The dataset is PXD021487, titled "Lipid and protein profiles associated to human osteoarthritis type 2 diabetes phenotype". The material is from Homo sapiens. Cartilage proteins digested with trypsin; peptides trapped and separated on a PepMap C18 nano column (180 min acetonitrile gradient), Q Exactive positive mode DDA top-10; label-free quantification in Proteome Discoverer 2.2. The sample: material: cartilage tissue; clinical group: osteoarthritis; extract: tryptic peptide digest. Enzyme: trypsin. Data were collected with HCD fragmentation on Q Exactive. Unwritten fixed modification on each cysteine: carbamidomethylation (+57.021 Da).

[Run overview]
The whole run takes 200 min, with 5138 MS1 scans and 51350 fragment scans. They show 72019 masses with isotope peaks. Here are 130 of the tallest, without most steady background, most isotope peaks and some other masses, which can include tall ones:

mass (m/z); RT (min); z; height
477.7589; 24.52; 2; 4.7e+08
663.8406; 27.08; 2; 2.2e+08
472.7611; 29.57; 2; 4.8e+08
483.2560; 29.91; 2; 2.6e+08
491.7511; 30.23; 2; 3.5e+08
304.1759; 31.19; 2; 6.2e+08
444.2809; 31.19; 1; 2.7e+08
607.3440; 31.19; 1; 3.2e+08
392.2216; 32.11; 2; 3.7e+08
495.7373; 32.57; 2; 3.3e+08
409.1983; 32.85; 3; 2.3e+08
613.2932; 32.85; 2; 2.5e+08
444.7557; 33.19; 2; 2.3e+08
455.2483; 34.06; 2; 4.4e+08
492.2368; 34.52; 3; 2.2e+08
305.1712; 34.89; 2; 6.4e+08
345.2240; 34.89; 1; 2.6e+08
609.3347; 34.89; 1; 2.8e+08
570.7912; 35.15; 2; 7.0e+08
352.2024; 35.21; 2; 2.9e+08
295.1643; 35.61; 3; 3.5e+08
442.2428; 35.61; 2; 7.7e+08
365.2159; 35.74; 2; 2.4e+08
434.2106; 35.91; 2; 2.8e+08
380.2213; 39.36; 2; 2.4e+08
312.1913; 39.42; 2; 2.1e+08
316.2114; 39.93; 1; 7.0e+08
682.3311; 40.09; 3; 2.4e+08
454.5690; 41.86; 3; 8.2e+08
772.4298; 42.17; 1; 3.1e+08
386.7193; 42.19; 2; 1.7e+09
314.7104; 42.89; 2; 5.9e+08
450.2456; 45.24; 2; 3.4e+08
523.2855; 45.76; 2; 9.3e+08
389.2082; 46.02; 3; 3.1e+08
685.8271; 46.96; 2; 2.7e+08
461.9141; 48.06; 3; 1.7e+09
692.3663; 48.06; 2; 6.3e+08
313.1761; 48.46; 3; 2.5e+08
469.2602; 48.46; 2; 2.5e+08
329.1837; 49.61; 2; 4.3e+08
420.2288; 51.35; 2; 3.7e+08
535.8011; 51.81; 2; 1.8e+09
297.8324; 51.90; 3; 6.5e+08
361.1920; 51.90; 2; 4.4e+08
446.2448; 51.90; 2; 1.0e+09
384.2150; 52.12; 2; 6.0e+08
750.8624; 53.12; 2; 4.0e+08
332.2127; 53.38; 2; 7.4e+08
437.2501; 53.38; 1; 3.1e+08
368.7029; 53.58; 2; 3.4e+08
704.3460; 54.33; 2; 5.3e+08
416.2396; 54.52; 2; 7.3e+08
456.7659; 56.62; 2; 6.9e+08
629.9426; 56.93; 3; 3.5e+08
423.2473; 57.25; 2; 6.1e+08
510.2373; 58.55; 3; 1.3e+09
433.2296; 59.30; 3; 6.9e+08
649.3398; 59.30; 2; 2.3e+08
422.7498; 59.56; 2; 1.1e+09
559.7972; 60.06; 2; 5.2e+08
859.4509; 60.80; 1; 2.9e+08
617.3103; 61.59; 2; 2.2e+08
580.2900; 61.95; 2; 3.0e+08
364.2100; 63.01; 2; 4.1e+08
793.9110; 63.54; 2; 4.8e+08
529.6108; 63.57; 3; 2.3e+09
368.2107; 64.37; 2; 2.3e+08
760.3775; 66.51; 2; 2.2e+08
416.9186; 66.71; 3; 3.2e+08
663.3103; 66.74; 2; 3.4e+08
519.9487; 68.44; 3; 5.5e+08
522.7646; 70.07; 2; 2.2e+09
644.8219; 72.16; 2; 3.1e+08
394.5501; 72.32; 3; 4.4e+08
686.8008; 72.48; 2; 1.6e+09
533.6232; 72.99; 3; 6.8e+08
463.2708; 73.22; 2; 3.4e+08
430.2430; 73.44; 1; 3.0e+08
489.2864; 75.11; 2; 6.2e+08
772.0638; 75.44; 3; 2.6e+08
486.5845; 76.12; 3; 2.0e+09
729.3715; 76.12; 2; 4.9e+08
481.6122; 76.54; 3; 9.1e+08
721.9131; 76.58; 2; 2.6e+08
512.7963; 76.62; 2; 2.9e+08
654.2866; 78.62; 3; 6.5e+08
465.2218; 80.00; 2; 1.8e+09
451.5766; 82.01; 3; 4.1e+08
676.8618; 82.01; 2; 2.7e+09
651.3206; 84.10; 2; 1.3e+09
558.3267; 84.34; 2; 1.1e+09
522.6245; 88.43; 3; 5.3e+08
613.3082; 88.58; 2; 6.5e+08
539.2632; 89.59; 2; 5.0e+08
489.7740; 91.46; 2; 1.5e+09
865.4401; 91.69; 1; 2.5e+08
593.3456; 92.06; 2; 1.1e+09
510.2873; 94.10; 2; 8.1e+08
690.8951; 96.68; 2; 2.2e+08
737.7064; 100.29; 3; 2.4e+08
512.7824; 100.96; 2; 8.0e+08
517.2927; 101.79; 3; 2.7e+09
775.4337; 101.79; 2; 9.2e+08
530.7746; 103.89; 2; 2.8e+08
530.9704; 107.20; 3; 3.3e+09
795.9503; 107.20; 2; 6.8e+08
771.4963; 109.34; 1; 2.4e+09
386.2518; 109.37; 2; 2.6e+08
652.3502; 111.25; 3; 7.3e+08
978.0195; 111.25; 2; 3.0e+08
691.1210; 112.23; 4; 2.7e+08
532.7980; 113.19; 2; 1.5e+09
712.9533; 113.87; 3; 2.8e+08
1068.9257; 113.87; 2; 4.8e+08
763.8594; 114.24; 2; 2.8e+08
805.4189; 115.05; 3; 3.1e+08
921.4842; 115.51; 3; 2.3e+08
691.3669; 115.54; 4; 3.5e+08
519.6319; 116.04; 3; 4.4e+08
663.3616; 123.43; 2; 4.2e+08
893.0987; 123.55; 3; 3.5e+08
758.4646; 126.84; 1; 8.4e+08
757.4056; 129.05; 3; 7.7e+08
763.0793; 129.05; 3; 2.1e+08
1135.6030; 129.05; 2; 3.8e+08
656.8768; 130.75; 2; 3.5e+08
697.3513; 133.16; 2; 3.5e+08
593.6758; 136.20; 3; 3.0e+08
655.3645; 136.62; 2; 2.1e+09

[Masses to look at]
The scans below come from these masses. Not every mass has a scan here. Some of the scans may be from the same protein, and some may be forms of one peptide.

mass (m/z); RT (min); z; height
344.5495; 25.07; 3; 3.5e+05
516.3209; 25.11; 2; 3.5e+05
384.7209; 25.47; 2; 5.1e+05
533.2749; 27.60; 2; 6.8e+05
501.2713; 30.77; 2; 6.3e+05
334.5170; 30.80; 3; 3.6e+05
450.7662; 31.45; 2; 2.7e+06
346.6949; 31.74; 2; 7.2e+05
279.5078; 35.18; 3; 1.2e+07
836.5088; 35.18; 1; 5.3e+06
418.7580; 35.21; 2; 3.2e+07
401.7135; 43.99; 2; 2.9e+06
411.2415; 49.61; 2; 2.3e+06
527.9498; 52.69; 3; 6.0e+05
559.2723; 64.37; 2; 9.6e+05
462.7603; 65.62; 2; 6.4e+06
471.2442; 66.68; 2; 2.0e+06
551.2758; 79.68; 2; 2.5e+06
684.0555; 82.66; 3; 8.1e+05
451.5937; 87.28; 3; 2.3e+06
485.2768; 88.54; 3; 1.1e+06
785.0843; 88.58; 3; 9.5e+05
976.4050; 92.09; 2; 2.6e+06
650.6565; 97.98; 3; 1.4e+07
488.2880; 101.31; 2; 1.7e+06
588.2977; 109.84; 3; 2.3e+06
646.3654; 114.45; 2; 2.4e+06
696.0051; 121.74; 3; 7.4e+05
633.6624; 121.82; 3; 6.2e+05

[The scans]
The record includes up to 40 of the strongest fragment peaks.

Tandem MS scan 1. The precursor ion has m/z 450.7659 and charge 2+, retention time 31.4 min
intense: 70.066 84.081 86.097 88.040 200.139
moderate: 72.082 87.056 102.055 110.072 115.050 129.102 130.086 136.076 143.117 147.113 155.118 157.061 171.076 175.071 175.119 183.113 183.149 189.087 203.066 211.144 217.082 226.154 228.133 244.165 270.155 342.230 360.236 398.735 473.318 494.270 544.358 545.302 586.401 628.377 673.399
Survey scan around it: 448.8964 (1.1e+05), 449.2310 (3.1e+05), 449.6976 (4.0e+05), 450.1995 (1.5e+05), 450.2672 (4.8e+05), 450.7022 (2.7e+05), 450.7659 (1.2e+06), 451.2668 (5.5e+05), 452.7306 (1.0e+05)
Best match: NLAEIGKR, possible / SEPLIGRK via the M+1 peak, unlikely
Protein: Shugoshin 1 (SGO1, Q5FBB7), if the peptide is right
Identified fragments (best match): y1 (175.12), y3 (360.24), y4 (473.32), y6 (673.40), b2 (228.13), a1 (87.06), a2 (200.14), Imm-K-NH3 (84.08), Imm-L/I (86.10), Imm-E (102.06)

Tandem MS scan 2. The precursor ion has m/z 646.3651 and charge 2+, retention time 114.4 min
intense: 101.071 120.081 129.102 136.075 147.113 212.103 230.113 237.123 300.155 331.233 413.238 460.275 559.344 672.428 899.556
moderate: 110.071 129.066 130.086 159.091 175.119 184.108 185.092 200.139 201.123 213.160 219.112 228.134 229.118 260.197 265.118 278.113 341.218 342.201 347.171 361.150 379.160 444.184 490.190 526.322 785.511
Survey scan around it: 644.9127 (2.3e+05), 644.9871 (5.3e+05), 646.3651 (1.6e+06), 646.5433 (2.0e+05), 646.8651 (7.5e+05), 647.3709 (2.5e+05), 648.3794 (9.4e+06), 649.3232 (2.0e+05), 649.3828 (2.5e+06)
Best match: TQLVLYENALK, possible / QVIQSAYEIIK, unlikely
Protein: FH1/FH2 domain-containing protein 1 (FHOD1, Q9Y613), if the peptide is right
Identified fragments (best match): y1 (147.11), y2 (260.20), y3 (331.23), b2 (230.11), y1-H2O (129.10), y1-NH3 (130.09), b2-H2O (212.10), int(QLV) (341.22), Imm-Q (101.07), Imm-Y (136.08)

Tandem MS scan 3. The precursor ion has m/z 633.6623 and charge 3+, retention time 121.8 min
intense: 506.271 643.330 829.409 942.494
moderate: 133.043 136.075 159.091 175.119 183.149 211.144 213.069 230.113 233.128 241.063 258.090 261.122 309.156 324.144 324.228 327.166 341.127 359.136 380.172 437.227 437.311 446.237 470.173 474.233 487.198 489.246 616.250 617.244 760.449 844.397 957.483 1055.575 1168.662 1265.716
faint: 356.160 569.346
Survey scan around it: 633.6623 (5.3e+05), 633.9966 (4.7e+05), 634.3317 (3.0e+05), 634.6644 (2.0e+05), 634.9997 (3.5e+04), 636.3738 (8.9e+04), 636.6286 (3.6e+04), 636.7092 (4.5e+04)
Best match: CPTQFPLILWHPYAR, confident
Protein: Protein Niban 2 (NIBAN2, Q96TA1)
Identified fragments: y1 (175.12), y4 (506.27), y5 (643.33), y6 (829.41), y7 (942.49), y8 (1055.58), y9 (1168.66), y10 (1265.72), b2 (258.09), b3 (359.14), b4 (487.20), b7 (844.40), b8 (957.48), y4-NH3 (489.25), b3-H2O (341.13), b4-NH3 (470.17), b5-H2O (616.25), b5-NH3 (617.24), a1 (133.04), int(PL-CO) (183.15), int(PL) (211.14), int(TQ) (230.11), int(PY-CO) (233.13), int(PY) (261.12), int(PTQ-H2O) (309.16), int(WH) (324.14), int(PLI) (324.23), int(PTQ) (327.17), int(LWH) (437.23), int(PLIL) (437.31), int(PTQF) (474.23), int(PLILWH) (760.45), Imm-Y (136.08), Imm-W (159.09)

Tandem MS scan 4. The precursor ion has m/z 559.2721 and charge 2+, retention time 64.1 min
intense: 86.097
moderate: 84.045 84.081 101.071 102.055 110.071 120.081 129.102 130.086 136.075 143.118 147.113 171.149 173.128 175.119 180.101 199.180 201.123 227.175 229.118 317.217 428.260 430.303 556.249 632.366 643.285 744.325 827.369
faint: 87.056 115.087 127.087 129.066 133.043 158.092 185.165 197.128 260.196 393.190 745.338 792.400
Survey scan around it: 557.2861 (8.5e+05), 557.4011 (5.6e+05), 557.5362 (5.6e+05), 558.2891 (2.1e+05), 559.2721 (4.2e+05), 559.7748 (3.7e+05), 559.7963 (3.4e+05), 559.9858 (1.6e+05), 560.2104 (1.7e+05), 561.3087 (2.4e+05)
Best match: LLM(ox)TSYSMR, confident
Protein: Inter-alpha-trypsin inhibitor heavy chain H6 (ITIH6, Q6UXX5)
Identified fragments: y1 (175.12), y3 (393.19), y4 (556.25), y5 (643.29), y6 (744.33), b2 (227.18), y1-NH3 (158.09), y7-CH4SO (827.37), a2 (199.18), Imm-L/I (86.10), Imm-Y (136.08)

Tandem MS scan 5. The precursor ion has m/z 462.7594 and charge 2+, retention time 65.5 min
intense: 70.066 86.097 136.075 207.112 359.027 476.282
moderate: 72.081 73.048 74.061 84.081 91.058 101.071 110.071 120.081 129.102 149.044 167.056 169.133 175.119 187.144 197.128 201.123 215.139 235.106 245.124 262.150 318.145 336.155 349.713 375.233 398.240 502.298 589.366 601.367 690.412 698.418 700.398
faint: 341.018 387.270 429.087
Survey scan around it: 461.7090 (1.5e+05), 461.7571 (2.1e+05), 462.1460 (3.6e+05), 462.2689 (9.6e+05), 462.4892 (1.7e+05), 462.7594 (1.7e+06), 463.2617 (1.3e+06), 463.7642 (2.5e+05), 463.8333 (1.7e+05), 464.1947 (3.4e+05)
Best match: AYTITISR, confident
Protein: Inter-alpha-trypsin inhibitor heavy chain H6 (ITIH6, Q6UXX5)
Identified fragments: y1 (175.12), y2 (262.15), y3 (375.23), y4 (476.28), y5 (589.37), y6 (690.41), b2 (235.11), b3 (336.16), y2-NH3 (245.12), b3-H2O (318.15), a2 (207.11), int(TI-CO) (187.14), int(TI-H2O) (197.13), int(IS) (201.12), int(TI) (215.14), Imm-T (74.06), Imm-L/I (86.10), Imm-Y (136.08)

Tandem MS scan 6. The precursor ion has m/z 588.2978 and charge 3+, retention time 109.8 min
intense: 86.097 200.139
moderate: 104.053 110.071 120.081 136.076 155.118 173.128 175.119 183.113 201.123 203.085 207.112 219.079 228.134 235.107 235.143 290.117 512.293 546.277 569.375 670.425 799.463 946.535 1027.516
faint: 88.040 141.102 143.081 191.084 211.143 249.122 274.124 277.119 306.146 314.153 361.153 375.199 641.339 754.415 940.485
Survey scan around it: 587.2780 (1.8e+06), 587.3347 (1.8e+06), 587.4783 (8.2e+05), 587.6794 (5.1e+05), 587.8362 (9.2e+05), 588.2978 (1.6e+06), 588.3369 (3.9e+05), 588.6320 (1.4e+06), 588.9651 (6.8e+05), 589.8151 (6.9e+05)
Best match: ISMAAYVSGELEHVTR, probable
Protein: ATP-dependent 6-phosphofructokinase, liver type (PFKL, P17858)
Identified fragments: y1 (175.12), y4 (512.29), y5 (641.34), y6 (754.42), y8 (940.49), y9 (1027.52), b2 (201.12), b2-H2O (183.11), b3-H2O (314.15), a2 (173.13), int(AA) (143.08), int(SM-CO) (191.08), int(MA) (203.09), int(AY-CO) (207.11), int(SM) (219.08), int(AY) (235.11), int(MAA) (274.12), int(SMA) (290.12), int(AAY) (306.15), int(SMAA) (361.15), Imm-L/I (86.10), Imm-M (104.05), Imm-H (110.07), Imm-Y (136.08)
Another precursor seems to contribute: NLFETPILAR (2+), giving b2 (228.13), y5 (569.38), y6 (670.43), y7 (799.46), y8 (946.54)

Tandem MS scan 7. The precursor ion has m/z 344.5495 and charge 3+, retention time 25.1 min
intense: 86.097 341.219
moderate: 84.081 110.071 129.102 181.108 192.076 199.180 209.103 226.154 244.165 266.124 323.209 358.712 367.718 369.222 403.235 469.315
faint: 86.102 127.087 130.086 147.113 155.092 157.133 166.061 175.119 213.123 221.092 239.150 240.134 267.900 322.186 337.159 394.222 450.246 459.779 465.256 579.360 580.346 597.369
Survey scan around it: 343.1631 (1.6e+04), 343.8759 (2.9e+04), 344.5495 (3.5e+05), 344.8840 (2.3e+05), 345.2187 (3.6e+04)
Best match: LLAHQKPPK, confident
Protein: ATP-dependent 6-phosphofructokinase, liver type (PFKL, P17858)
Identified fragments: y1 (147.11), y2 (244.17), y3 (341.22), y4 (469.32), y5 (597.37), y6++ (367.72), y7++ (403.24), y8++ (459.78), y1-H2O (129.10), y1-NH3 (130.09), y2-H2O (226.15), y3-H2O (323.21), y5-NH3 (580.35), a2 (199.18), int(AH-CO) (181.11), int(AH) (209.10), int(HQ) (266.12), int(LAH) (322.19), int(AHQ) (337.16), int(HQK) (394.22), int(LAHQ) (450.25), int(AHQK) (465.26), Imm-K-NH3 (84.08), Imm-L/I (86.10), Imm-H (110.07)

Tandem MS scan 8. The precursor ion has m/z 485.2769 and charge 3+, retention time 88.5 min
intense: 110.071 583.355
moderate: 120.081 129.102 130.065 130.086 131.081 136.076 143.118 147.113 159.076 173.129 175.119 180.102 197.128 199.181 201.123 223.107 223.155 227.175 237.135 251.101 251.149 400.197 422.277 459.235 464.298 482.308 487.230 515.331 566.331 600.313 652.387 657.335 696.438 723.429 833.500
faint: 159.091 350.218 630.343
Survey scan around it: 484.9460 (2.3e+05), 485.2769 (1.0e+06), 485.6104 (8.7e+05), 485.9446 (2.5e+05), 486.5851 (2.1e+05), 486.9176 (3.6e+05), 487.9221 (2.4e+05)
Best match: TGISYVHIPPLRT, probable
Protein: Inter-alpha-trypsin inhibitor heavy chain H6 (ITIH6, Q6UXX5)
Identified fragments: y5 (583.36), y6 (696.44), y7 (833.50), b2 (159.08), y5-NH3 (566.33), a2 (131.08), int(IS-CO) (173.13), int(IS) (201.12), int(SY-CO) (223.11), int(HI-CO) (223.16), int(VH) (237.14), int(SY) (251.10), int(HI) (251.15), int(VHI) (350.22), int(YVH) (400.20), int(PPLR) (464.30), int(SYVH) (487.23), Imm-H (110.07), Imm-Y (136.08)

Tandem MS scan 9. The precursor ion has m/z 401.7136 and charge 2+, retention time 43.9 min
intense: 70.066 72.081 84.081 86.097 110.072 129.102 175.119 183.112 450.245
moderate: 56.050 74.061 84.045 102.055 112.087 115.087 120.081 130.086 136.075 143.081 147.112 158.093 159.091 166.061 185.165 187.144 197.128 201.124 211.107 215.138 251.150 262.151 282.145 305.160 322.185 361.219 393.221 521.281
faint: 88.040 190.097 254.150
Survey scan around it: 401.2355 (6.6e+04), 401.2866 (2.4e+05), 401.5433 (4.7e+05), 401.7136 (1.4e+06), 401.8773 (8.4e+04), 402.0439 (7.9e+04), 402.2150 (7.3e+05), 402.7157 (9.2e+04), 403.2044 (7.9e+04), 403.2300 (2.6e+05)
Best match: SPPQAFR, probable
Protein: Isoform 4 of Max dimerization protein 3 (MXD3, Q9BW11-4)
Identified fragments: y1 (175.12), y2 (322.19), y3 (393.22), y4 (521.28), b3 (282.15), y1-NH3 (158.09), y2-NH3 (305.16), a3 (254.15), Imm-P (70.07), Imm-Q-NH3 (84.05), Imm-R-NH3 (112.09), Imm-F (120.08)

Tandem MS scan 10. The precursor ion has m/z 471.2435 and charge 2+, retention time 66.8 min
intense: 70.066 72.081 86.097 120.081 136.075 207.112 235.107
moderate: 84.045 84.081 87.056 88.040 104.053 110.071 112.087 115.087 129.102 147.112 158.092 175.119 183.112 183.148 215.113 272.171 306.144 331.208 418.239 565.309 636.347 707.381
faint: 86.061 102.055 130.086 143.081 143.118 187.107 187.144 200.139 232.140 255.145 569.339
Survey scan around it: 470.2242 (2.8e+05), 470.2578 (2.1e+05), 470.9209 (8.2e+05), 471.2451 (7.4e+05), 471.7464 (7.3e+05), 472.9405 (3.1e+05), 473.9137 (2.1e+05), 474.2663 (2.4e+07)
Best match: AYAAFSVGR, confident
Protein: Complement C1q tumor necrosis factor-related protein 8 (C1QTNF8, P60827)
Identified fragments: y1 (175.12), y2 (232.14), y3 (331.21), y4 (418.24), y5 (565.31), y6 (636.35), y7 (707.38), b2 (235.11), b3 (306.14), y1-NH3 (158.09), y2-NH3 (215.11), a2 (207.11), int(AA-CO) (115.09), int(AA) (143.08), int(SV) (187.11), Imm-V (72.08), Imm-R-NH3 (112.09), Imm-F (120.08), Imm-Y (136.08)

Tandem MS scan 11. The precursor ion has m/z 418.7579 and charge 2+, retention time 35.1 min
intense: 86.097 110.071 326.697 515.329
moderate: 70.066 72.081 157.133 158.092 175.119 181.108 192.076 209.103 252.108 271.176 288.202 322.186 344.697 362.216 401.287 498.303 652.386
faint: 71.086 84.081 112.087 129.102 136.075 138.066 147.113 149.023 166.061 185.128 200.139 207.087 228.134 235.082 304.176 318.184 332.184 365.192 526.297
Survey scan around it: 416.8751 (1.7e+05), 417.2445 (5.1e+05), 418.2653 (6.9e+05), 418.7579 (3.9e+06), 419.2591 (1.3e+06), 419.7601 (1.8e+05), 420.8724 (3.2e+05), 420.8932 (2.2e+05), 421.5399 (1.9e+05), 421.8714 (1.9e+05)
Best match: ALHNLLR, confident
Protein: G-prodeshotein coupled receptor 4 (GPR4, P46093)
Identified fragments: y1 (175.12), y2 (288.20), y3 (401.29), y4 (515.33), y5 (652.39), y5++ (326.70), b2 (185.13), b3 (322.19), y1-NH3 (158.09), y2-NH3 (271.18), y4-NH3 (498.30), y5-NH3++ (318.18), b3-H2O (304.18), a2 (157.13), int(NL-CO) (200.14), int(NL) (228.13), int(HN) (252.11), int(LHN) (365.19), Imm-L/I (86.10), Imm-H (110.07), Imm-R-NH3 (112.09)

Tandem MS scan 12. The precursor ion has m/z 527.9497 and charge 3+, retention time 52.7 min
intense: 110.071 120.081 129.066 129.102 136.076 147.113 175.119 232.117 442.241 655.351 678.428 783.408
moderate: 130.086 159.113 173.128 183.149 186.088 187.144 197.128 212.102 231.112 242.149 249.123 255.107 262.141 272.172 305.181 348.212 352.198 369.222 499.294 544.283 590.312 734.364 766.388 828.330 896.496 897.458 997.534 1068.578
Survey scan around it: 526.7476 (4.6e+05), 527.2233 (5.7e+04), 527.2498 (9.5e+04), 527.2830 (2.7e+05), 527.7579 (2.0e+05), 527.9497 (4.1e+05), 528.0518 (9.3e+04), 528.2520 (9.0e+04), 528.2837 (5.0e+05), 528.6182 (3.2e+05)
Best match: AGGSIQATIQNVHSAK, confident
Protein: Inter-alpha-trypsin inhibitor heavy chain H6 (ITIH6, Q6UXX5)
Identified fragments: y1 (147.11), y3 (305.18), y4 (442.24), y6 (655.35), y7 (783.41), y8 (896.50), y9 (997.53), y10 (1068.58), b2 (129.07), b3 (186.09), y1-H2O (129.10), y1-NH3 (130.09), y7-NH3 (766.39), y11-NH3++ (590.31), b4-H2O (255.11), Imm-H (110.07)

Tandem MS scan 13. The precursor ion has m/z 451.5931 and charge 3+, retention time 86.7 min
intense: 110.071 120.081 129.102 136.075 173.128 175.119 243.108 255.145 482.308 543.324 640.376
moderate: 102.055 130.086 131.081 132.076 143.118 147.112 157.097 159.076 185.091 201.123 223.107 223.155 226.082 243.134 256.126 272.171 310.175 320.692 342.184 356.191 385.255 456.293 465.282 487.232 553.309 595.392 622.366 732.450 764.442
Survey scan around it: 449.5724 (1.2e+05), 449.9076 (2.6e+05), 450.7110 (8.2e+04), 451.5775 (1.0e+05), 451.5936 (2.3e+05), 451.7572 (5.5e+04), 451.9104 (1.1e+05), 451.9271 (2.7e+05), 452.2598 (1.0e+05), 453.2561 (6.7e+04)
Compared with scan 8, this peptide measures about 101.05 Da lighter. Shared peaks include scan 8's b2. Moved by the same mass: scan 8's y5 to 482.31 (y4 here), y6 to 595.39 (y5 here), y7 to 732.45 (y6 here).
Best match: TGISYVHIPPLR, confident
Protein: Inter-alpha-trypsin inhibitor heavy chain H6 (ITIH6, Q6UXX5)
Identified fragments: y1 (175.12), y3 (385.26), y4 (482.31), y5 (595.39), y6 (732.45), b2 (159.08), y4-NH3 (465.28), a2 (131.08), int(SYVH) (487.23), Imm-H (110.07), Imm-Y (136.08)

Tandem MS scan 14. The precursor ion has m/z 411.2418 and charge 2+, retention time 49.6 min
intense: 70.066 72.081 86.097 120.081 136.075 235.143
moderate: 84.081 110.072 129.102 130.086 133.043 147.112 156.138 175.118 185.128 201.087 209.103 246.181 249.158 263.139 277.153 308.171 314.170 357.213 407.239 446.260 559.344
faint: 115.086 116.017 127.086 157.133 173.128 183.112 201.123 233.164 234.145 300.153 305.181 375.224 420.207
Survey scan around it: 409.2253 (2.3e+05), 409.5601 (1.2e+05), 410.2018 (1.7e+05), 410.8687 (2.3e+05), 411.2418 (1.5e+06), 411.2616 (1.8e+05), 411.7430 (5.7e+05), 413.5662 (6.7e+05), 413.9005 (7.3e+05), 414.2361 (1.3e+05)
Best match: VYIAEVK, confident
Protein: Inter-alpha-trypsin inhibitor heavy chain H6 (ITIH6, Q6UXX5)
Identified fragments: y1 (147.11), y2 (246.18), y3 (375.22), y4 (446.26), y5 (559.34), b2 (263.14), y1-H2O (129.10), y1-NH3 (130.09), y3-H2O (357.21), a2 (235.14), int(IA-CO) (157.13), int(IA) (185.13), int(AE) (201.09), int(YI-CO) (249.16), int(YI) (277.15), int(AEV) (300.15), int(IAE) (314.17), Imm-V (72.08), Imm-K-NH3 (84.08), Imm-L/I (86.10), Imm-Y (136.08)

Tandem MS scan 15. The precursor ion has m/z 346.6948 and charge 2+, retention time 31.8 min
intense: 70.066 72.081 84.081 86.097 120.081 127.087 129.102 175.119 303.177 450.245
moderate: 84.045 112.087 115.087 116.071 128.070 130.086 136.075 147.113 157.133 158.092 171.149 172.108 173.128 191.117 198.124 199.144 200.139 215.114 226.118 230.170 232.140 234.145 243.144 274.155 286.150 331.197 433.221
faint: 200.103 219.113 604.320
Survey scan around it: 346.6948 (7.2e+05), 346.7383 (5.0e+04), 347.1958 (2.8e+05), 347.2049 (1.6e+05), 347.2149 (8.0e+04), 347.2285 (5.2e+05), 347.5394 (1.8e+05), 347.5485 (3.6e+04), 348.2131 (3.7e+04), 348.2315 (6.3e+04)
Best match: KGGFGAR, likely
Protein: RNA 2'-O-methyltransferase FBLL1 (FBLL1, A6NHQ2), if the peptide is right
Identified fragments: y1 (175.12), y3 (303.18), y4 (450.25), b3 (243.14), y1-NH3 (158.09), y3-NH3 (286.15), y4-NH3 (433.22), b3-NH3 (226.12), b5-H2O++ (215.11), Imm-K-NH3 (84.08), Imm-R-NH3 (112.09), Imm-F (120.08)

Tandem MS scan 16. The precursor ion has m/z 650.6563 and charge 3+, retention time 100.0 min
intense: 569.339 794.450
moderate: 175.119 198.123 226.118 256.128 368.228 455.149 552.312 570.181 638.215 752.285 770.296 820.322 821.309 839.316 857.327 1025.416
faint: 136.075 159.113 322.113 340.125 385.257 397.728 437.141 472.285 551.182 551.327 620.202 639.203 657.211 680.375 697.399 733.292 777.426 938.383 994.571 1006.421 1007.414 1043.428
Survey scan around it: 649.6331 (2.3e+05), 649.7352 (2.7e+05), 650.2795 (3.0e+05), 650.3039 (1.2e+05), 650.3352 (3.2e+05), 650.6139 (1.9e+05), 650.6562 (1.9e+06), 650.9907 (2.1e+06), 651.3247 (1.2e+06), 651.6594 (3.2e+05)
Best match: no reliable match

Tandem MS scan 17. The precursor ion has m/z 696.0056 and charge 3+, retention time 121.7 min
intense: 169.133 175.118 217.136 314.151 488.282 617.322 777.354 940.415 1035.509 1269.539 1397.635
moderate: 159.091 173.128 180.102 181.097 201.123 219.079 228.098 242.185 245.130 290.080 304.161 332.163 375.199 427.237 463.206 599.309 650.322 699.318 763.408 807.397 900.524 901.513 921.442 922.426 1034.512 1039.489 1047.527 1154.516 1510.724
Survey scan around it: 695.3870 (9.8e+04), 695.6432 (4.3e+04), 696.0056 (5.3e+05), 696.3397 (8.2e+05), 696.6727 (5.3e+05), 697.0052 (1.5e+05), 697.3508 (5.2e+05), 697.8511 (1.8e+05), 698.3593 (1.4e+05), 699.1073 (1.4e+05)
Best match: LMMSLLKDDVYCELAER, probable
Protein: Coiled-coil domain-containing protein 80 (CCDC80, Q76M96)
Identified fragments: y1 (175.12), y2 (304.16), y3 (375.20), y4 (488.28), y5 (617.32), y6 (777.35), y7 (940.42), y8 (1039.49), y9 (1154.52), y10 (1269.54), y11 (1397.64), y11++ (699.32), y12 (1510.72), y15++ (921.44), b2 (245.13), b4 (463.21), b9 (1047.53), y5-H2O (599.31), a2 (217.14), int(SL-CO) (173.13), int(SL) (201.12), int(MS) (219.08), int(LK) (242.19), int(CE) (290.08), int(MSL-H2O) (314.15), int(MSL) (332.16)

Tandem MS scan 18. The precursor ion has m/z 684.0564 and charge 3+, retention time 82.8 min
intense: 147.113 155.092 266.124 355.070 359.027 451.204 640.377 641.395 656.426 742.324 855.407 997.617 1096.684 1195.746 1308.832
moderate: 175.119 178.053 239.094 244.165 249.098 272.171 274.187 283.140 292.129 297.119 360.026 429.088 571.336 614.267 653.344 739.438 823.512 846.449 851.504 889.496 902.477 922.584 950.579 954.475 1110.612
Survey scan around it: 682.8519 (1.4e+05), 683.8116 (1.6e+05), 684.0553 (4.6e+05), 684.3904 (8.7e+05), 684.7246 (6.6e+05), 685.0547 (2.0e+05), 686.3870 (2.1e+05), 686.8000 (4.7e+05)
Best match: HQGQYQLVVSLRPGQLVK, confident
Protein: Inter-alpha-trypsin inhibitor heavy chain H6 (ITIH6, Q6UXX5)
Identified fragments: y1 (147.11), y4++ (244.17), y6 (641.40), y9 (997.62), y10 (1096.68), y11 (1195.75), y12 (1308.83), b2 (266.12), b4 (451.20), b5 (614.27), b6 (742.32), b7 (855.41), b8 (954.48), b15++ (846.45), b2-NH3 (249.10), int(PGQ) (283.14), int(QY) (292.13)

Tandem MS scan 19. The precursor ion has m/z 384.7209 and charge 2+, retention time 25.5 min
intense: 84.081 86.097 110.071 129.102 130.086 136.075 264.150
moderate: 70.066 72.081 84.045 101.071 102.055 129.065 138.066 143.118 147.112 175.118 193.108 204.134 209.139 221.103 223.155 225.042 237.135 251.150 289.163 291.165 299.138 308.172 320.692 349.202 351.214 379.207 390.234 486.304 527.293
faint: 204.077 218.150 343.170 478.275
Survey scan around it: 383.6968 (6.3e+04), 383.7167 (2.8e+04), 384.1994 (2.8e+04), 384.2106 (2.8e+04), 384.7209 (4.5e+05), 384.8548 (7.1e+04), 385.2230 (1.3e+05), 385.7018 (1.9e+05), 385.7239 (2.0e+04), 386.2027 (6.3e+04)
Best match: AGLHVSGK, confident
Protein: Inter-alpha-trypsin inhibitor heavy chain H6 (ITIH6, Q6UXX5)
Identified fragments: y1 (147.11), y2 (204.13), y3 (291.17), y4 (390.23), y5 (527.29), y5++ (264.15), y6++ (320.69), y7++ (349.20), b2 (129.07), b4 (379.21), b5 (478.28), y1-H2O (129.10), y1-NH3 (130.09), a2 (101.07), a4 (351.21), int(HV-CO) (209.14), int(LH-CO) (223.16), int(HV) (237.14), int(LH) (251.15), int(GLH) (308.17), Imm-V (72.08), Imm-K-NH3 (84.08), Imm-L/I (86.10), Imm-H (110.07)

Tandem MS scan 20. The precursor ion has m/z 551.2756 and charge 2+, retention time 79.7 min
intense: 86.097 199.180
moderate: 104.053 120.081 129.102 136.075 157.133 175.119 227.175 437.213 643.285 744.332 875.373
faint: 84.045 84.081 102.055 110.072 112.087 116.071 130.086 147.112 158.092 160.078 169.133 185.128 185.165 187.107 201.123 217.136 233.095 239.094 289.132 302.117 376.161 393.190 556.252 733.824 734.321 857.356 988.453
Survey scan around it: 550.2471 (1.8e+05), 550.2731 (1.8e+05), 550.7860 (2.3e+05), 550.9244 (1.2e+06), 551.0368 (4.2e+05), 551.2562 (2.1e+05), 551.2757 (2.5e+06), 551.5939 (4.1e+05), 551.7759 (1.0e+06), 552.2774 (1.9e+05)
Compared with scan 4, the neutral mass is about 15.99 Da lighter. The peaks in common include scan 4's b2, y1, y3, y4, y5 and y6.
Best match: LLMTSYSMR, confident
Protein: Inter-alpha-trypsin inhibitor heavy chain H6 (ITIH6, Q6UXX5)
Identified fragments: y1 (175.12), y3 (393.19), y4 (556.25), y5 (643.29), y6 (744.33), y7 (875.37), y8 (988.45), b2 (227.18), y1-NH3 (158.09), y2-NH3 (289.13), y3-NH3 (376.16), y7-H2O (857.36), a2 (199.18), int(MT) (233.10), Imm-L/I (86.10), Imm-M (104.05), Imm-R-NH3 (112.09), Imm-Y (136.08)

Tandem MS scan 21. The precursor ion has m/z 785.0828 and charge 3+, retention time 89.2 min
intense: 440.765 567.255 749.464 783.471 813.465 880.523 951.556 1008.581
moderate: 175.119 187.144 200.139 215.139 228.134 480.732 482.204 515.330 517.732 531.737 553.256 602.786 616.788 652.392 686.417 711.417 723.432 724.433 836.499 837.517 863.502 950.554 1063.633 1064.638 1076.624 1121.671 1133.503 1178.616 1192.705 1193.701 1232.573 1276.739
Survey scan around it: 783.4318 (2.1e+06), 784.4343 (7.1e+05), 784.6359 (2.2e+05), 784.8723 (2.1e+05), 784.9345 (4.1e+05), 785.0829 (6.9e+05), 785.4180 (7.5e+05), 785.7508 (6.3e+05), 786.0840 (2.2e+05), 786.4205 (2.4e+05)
Best match: M(ox)HKEEHEVAVLGPPPSTILPR, possible
Protein: Interferon-induced transmembrane protein 1 (IFITM1, P13164), if the peptide is right
Identified fragments: y1 (175.12), y6 (686.42), y7 (783.47), y8 (880.52), y8++ (440.77), y8-NH3 (863.50)

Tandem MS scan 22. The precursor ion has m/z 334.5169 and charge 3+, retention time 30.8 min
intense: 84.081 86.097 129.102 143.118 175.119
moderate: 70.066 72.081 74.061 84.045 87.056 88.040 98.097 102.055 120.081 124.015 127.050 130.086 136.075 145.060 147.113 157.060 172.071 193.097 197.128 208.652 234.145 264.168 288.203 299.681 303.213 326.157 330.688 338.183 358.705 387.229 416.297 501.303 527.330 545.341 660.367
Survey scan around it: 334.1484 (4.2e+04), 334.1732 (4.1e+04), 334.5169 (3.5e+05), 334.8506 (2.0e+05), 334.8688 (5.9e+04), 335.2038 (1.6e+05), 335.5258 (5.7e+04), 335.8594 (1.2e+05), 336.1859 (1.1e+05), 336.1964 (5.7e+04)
Best match: NDLNELRK, probable
Protein: Unconventional myosin-Vb (MYO5B, Q9ULV0)
Identified fragments: y1 (147.11), y1++ (74.06), y2 (303.21), y3 (416.30), y3++ (208.65), y4 (545.34), y1-H2O (129.10), y1-NH3 (130.09), y4-H2O (527.33), y4-H2O++ (264.17), a1 (87.06), Imm-E-H2O (84.05), Imm-K-NH3 (84.08), Imm-L/I (86.10), Imm-D (88.04), Imm-E (102.06)

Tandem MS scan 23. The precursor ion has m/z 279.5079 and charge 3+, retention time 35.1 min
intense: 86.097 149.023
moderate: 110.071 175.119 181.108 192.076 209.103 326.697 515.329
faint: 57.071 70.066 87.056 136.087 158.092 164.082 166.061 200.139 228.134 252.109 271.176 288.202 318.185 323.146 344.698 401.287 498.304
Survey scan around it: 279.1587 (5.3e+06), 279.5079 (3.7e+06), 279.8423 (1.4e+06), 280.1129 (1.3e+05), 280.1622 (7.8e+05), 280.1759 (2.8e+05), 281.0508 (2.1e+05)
Same neutral mass as scan 11, in a different charge state and at about the same time. Recurring here: scan 11's y1, y2, y3, y4 and y5++.
Best match: ALHNLLR, confident
Protein: G-prodeshotein coupled receptor 4 (GPR4, P46093)
Identified fragments: y1 (175.12), y2 (288.20), y3 (401.29), y4 (515.33), y5++ (326.70), y1-NH3 (158.09), y2-NH3 (271.18), y4-NH3 (498.30), y5-NH3++ (318.19), int(NL-CO) (200.14), int(NL) (228.13), int(HN) (252.11), Imm-L/I (86.10), Imm-N (87.06), Imm-H (110.07)

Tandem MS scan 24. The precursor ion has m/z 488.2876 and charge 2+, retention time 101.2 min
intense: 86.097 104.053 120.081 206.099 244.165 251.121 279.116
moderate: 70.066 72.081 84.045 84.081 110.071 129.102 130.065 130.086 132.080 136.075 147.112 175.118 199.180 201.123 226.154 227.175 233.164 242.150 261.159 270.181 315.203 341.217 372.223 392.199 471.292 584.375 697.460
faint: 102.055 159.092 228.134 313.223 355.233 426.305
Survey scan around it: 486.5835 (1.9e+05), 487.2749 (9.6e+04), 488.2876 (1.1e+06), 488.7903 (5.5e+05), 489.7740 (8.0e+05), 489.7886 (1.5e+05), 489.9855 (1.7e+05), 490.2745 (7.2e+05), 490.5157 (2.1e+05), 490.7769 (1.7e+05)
Best match: MFLLVGAPK, confident
Protein: Integrin alpha-V (ITGAV, P06756)
Identified fragments: y1 (147.11), y2 (244.17), y3 (315.20), y4 (372.22), y5 (471.29), y6 (584.38), y7 (697.46), b2 (279.12), b3 (392.20), y1-H2O (129.10), y1-NH3 (130.09), y2-H2O (226.15), a2 (251.12), int(LL-CO) (199.18), int(LL) (227.18), int(VGA) (228.13), int(FL-CO) (233.16), int(FL) (261.16), int(LVG) (270.18), int(LVGA) (341.22), Imm-P (70.07), Imm-V (72.08), Imm-K-NH3 (84.08), Imm-L/I (86.10), Imm-M (104.05), Imm-F (120.08)

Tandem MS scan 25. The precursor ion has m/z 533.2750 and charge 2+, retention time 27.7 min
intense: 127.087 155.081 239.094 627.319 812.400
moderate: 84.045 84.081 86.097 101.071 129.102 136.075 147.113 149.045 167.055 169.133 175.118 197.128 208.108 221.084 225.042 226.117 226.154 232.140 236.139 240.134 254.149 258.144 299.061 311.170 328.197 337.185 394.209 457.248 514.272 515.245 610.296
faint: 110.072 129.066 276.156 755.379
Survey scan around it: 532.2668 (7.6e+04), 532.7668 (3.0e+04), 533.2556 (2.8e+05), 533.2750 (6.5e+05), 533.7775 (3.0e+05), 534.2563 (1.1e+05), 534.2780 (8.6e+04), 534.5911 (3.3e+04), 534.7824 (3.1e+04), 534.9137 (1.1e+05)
Best match: GPVGQP(ox)GPQGR, probable
Protein: Collagen alpha-2(IX) chain (COL9A2, Q14055)
Identified fragments: y1 (175.12), y2 (232.14), y4 (457.25), y5 (514.27), y6 (627.32), y7 (755.38), y8 (812.40), b2 (155.08), b3 (254.15), b4 (311.17), y6-NH3 (610.30), b3-H2O (236.14), a2 (127.09), a3 (226.15), int(PV-CO) (169.13), int(PV) (197.13), int(PQ) (226.12), Imm-Q-NH3 (84.05), Imm-Q (101.07)

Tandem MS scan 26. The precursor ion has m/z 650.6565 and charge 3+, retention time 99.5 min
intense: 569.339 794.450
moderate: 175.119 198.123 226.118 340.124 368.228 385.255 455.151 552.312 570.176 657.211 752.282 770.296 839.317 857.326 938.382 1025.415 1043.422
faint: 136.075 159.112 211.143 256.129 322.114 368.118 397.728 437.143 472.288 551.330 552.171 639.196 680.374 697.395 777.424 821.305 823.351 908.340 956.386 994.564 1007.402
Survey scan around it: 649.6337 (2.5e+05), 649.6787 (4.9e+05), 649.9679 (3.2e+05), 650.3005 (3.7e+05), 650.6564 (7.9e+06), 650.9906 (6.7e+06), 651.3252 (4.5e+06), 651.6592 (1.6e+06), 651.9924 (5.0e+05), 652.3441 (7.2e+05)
Best match: not identified

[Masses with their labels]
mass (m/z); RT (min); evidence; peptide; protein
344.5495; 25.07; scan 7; LLAHQKPPK; PFKL
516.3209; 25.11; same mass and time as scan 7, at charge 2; LLAHQKPPK; PFKL
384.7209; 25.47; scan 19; AGLHVSGK; ITIH6
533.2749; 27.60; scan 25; GPVGQP(ox)GPQGR; COL9A2
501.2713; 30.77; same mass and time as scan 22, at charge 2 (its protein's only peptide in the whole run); NDLNELRK; MYO5B (rests on one peptide)
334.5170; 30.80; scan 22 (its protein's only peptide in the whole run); NDLNELRK; MYO5B (rests on one peptide)
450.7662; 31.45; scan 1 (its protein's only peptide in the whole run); NLAEIGKR (uncertain); SGO1, if the peptide is right (rests on one peptide)
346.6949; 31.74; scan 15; KGGFGAR (uncertain); FBLL1, if the peptide is right
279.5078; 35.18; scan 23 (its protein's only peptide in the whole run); ALHNLLR; GPR4 (rests on one peptide)
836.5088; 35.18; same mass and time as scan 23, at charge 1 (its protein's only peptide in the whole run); ALHNLLR; GPR4 (rests on one peptide)
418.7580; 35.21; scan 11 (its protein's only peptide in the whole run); ALHNLLR; GPR4 (rests on one peptide)
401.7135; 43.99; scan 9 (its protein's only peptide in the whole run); SPPQAFR; MXD3 (rests on one peptide)
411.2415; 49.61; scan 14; VYIAEVK; ITIH6
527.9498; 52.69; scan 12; AGGSIQATIQNVHSAK; ITIH6
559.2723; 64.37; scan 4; LLM(ox)TSYSMR; ITIH6
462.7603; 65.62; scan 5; AYTITISR; ITIH6
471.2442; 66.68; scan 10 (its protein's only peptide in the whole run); AYAAFSVGR; C1QTNF8 (rests on one peptide)
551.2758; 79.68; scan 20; LLMTSYSMR; ITIH6
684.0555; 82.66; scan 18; HQGQYQLVVSLRPGQLVK; ITIH6
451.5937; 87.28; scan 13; TGISYVHIPPLR; ITIH6
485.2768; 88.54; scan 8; TGISYVHIPPLRT; ITIH6
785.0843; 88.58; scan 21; M(ox)HKEEHEVAVLGPPPSTILPR (uncertain); IFITM1, if the peptide is right
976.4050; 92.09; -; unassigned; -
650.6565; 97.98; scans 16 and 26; unassigned; -
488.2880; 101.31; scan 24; MFLLVGAPK; ITGAV
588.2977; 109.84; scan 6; ISMAAYVSGELEHVTR; PFKL
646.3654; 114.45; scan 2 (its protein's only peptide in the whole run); TQLVLYENALK (uncertain); FHOD1, if the peptide is right (rests on one peptide)
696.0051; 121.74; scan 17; LMMSLLKDDVYCELAER; CCDC80
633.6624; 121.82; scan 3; CPTQFPLILWHPYAR; NIBAN2

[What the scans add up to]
- Scans 4, 5, 8, 12, 13, 14, 18, 19 and 20: 8 peptides of Inter-alpha-trypsin inhibitor heavy chain H6 (ITIH6, Q6UXX5). These scans cover residues 35-43, 92-98, 155-172, 184-196, 333-348, 1117-1124 and 1154-1161 of its 1313 residues.
- Scans 6 and 7: 2 peptides of ATP-dependent 6-phosphofructokinase, liver type (PFKL, P17858). These scans cover residues 387-395 and 756-771 of its 780 residues.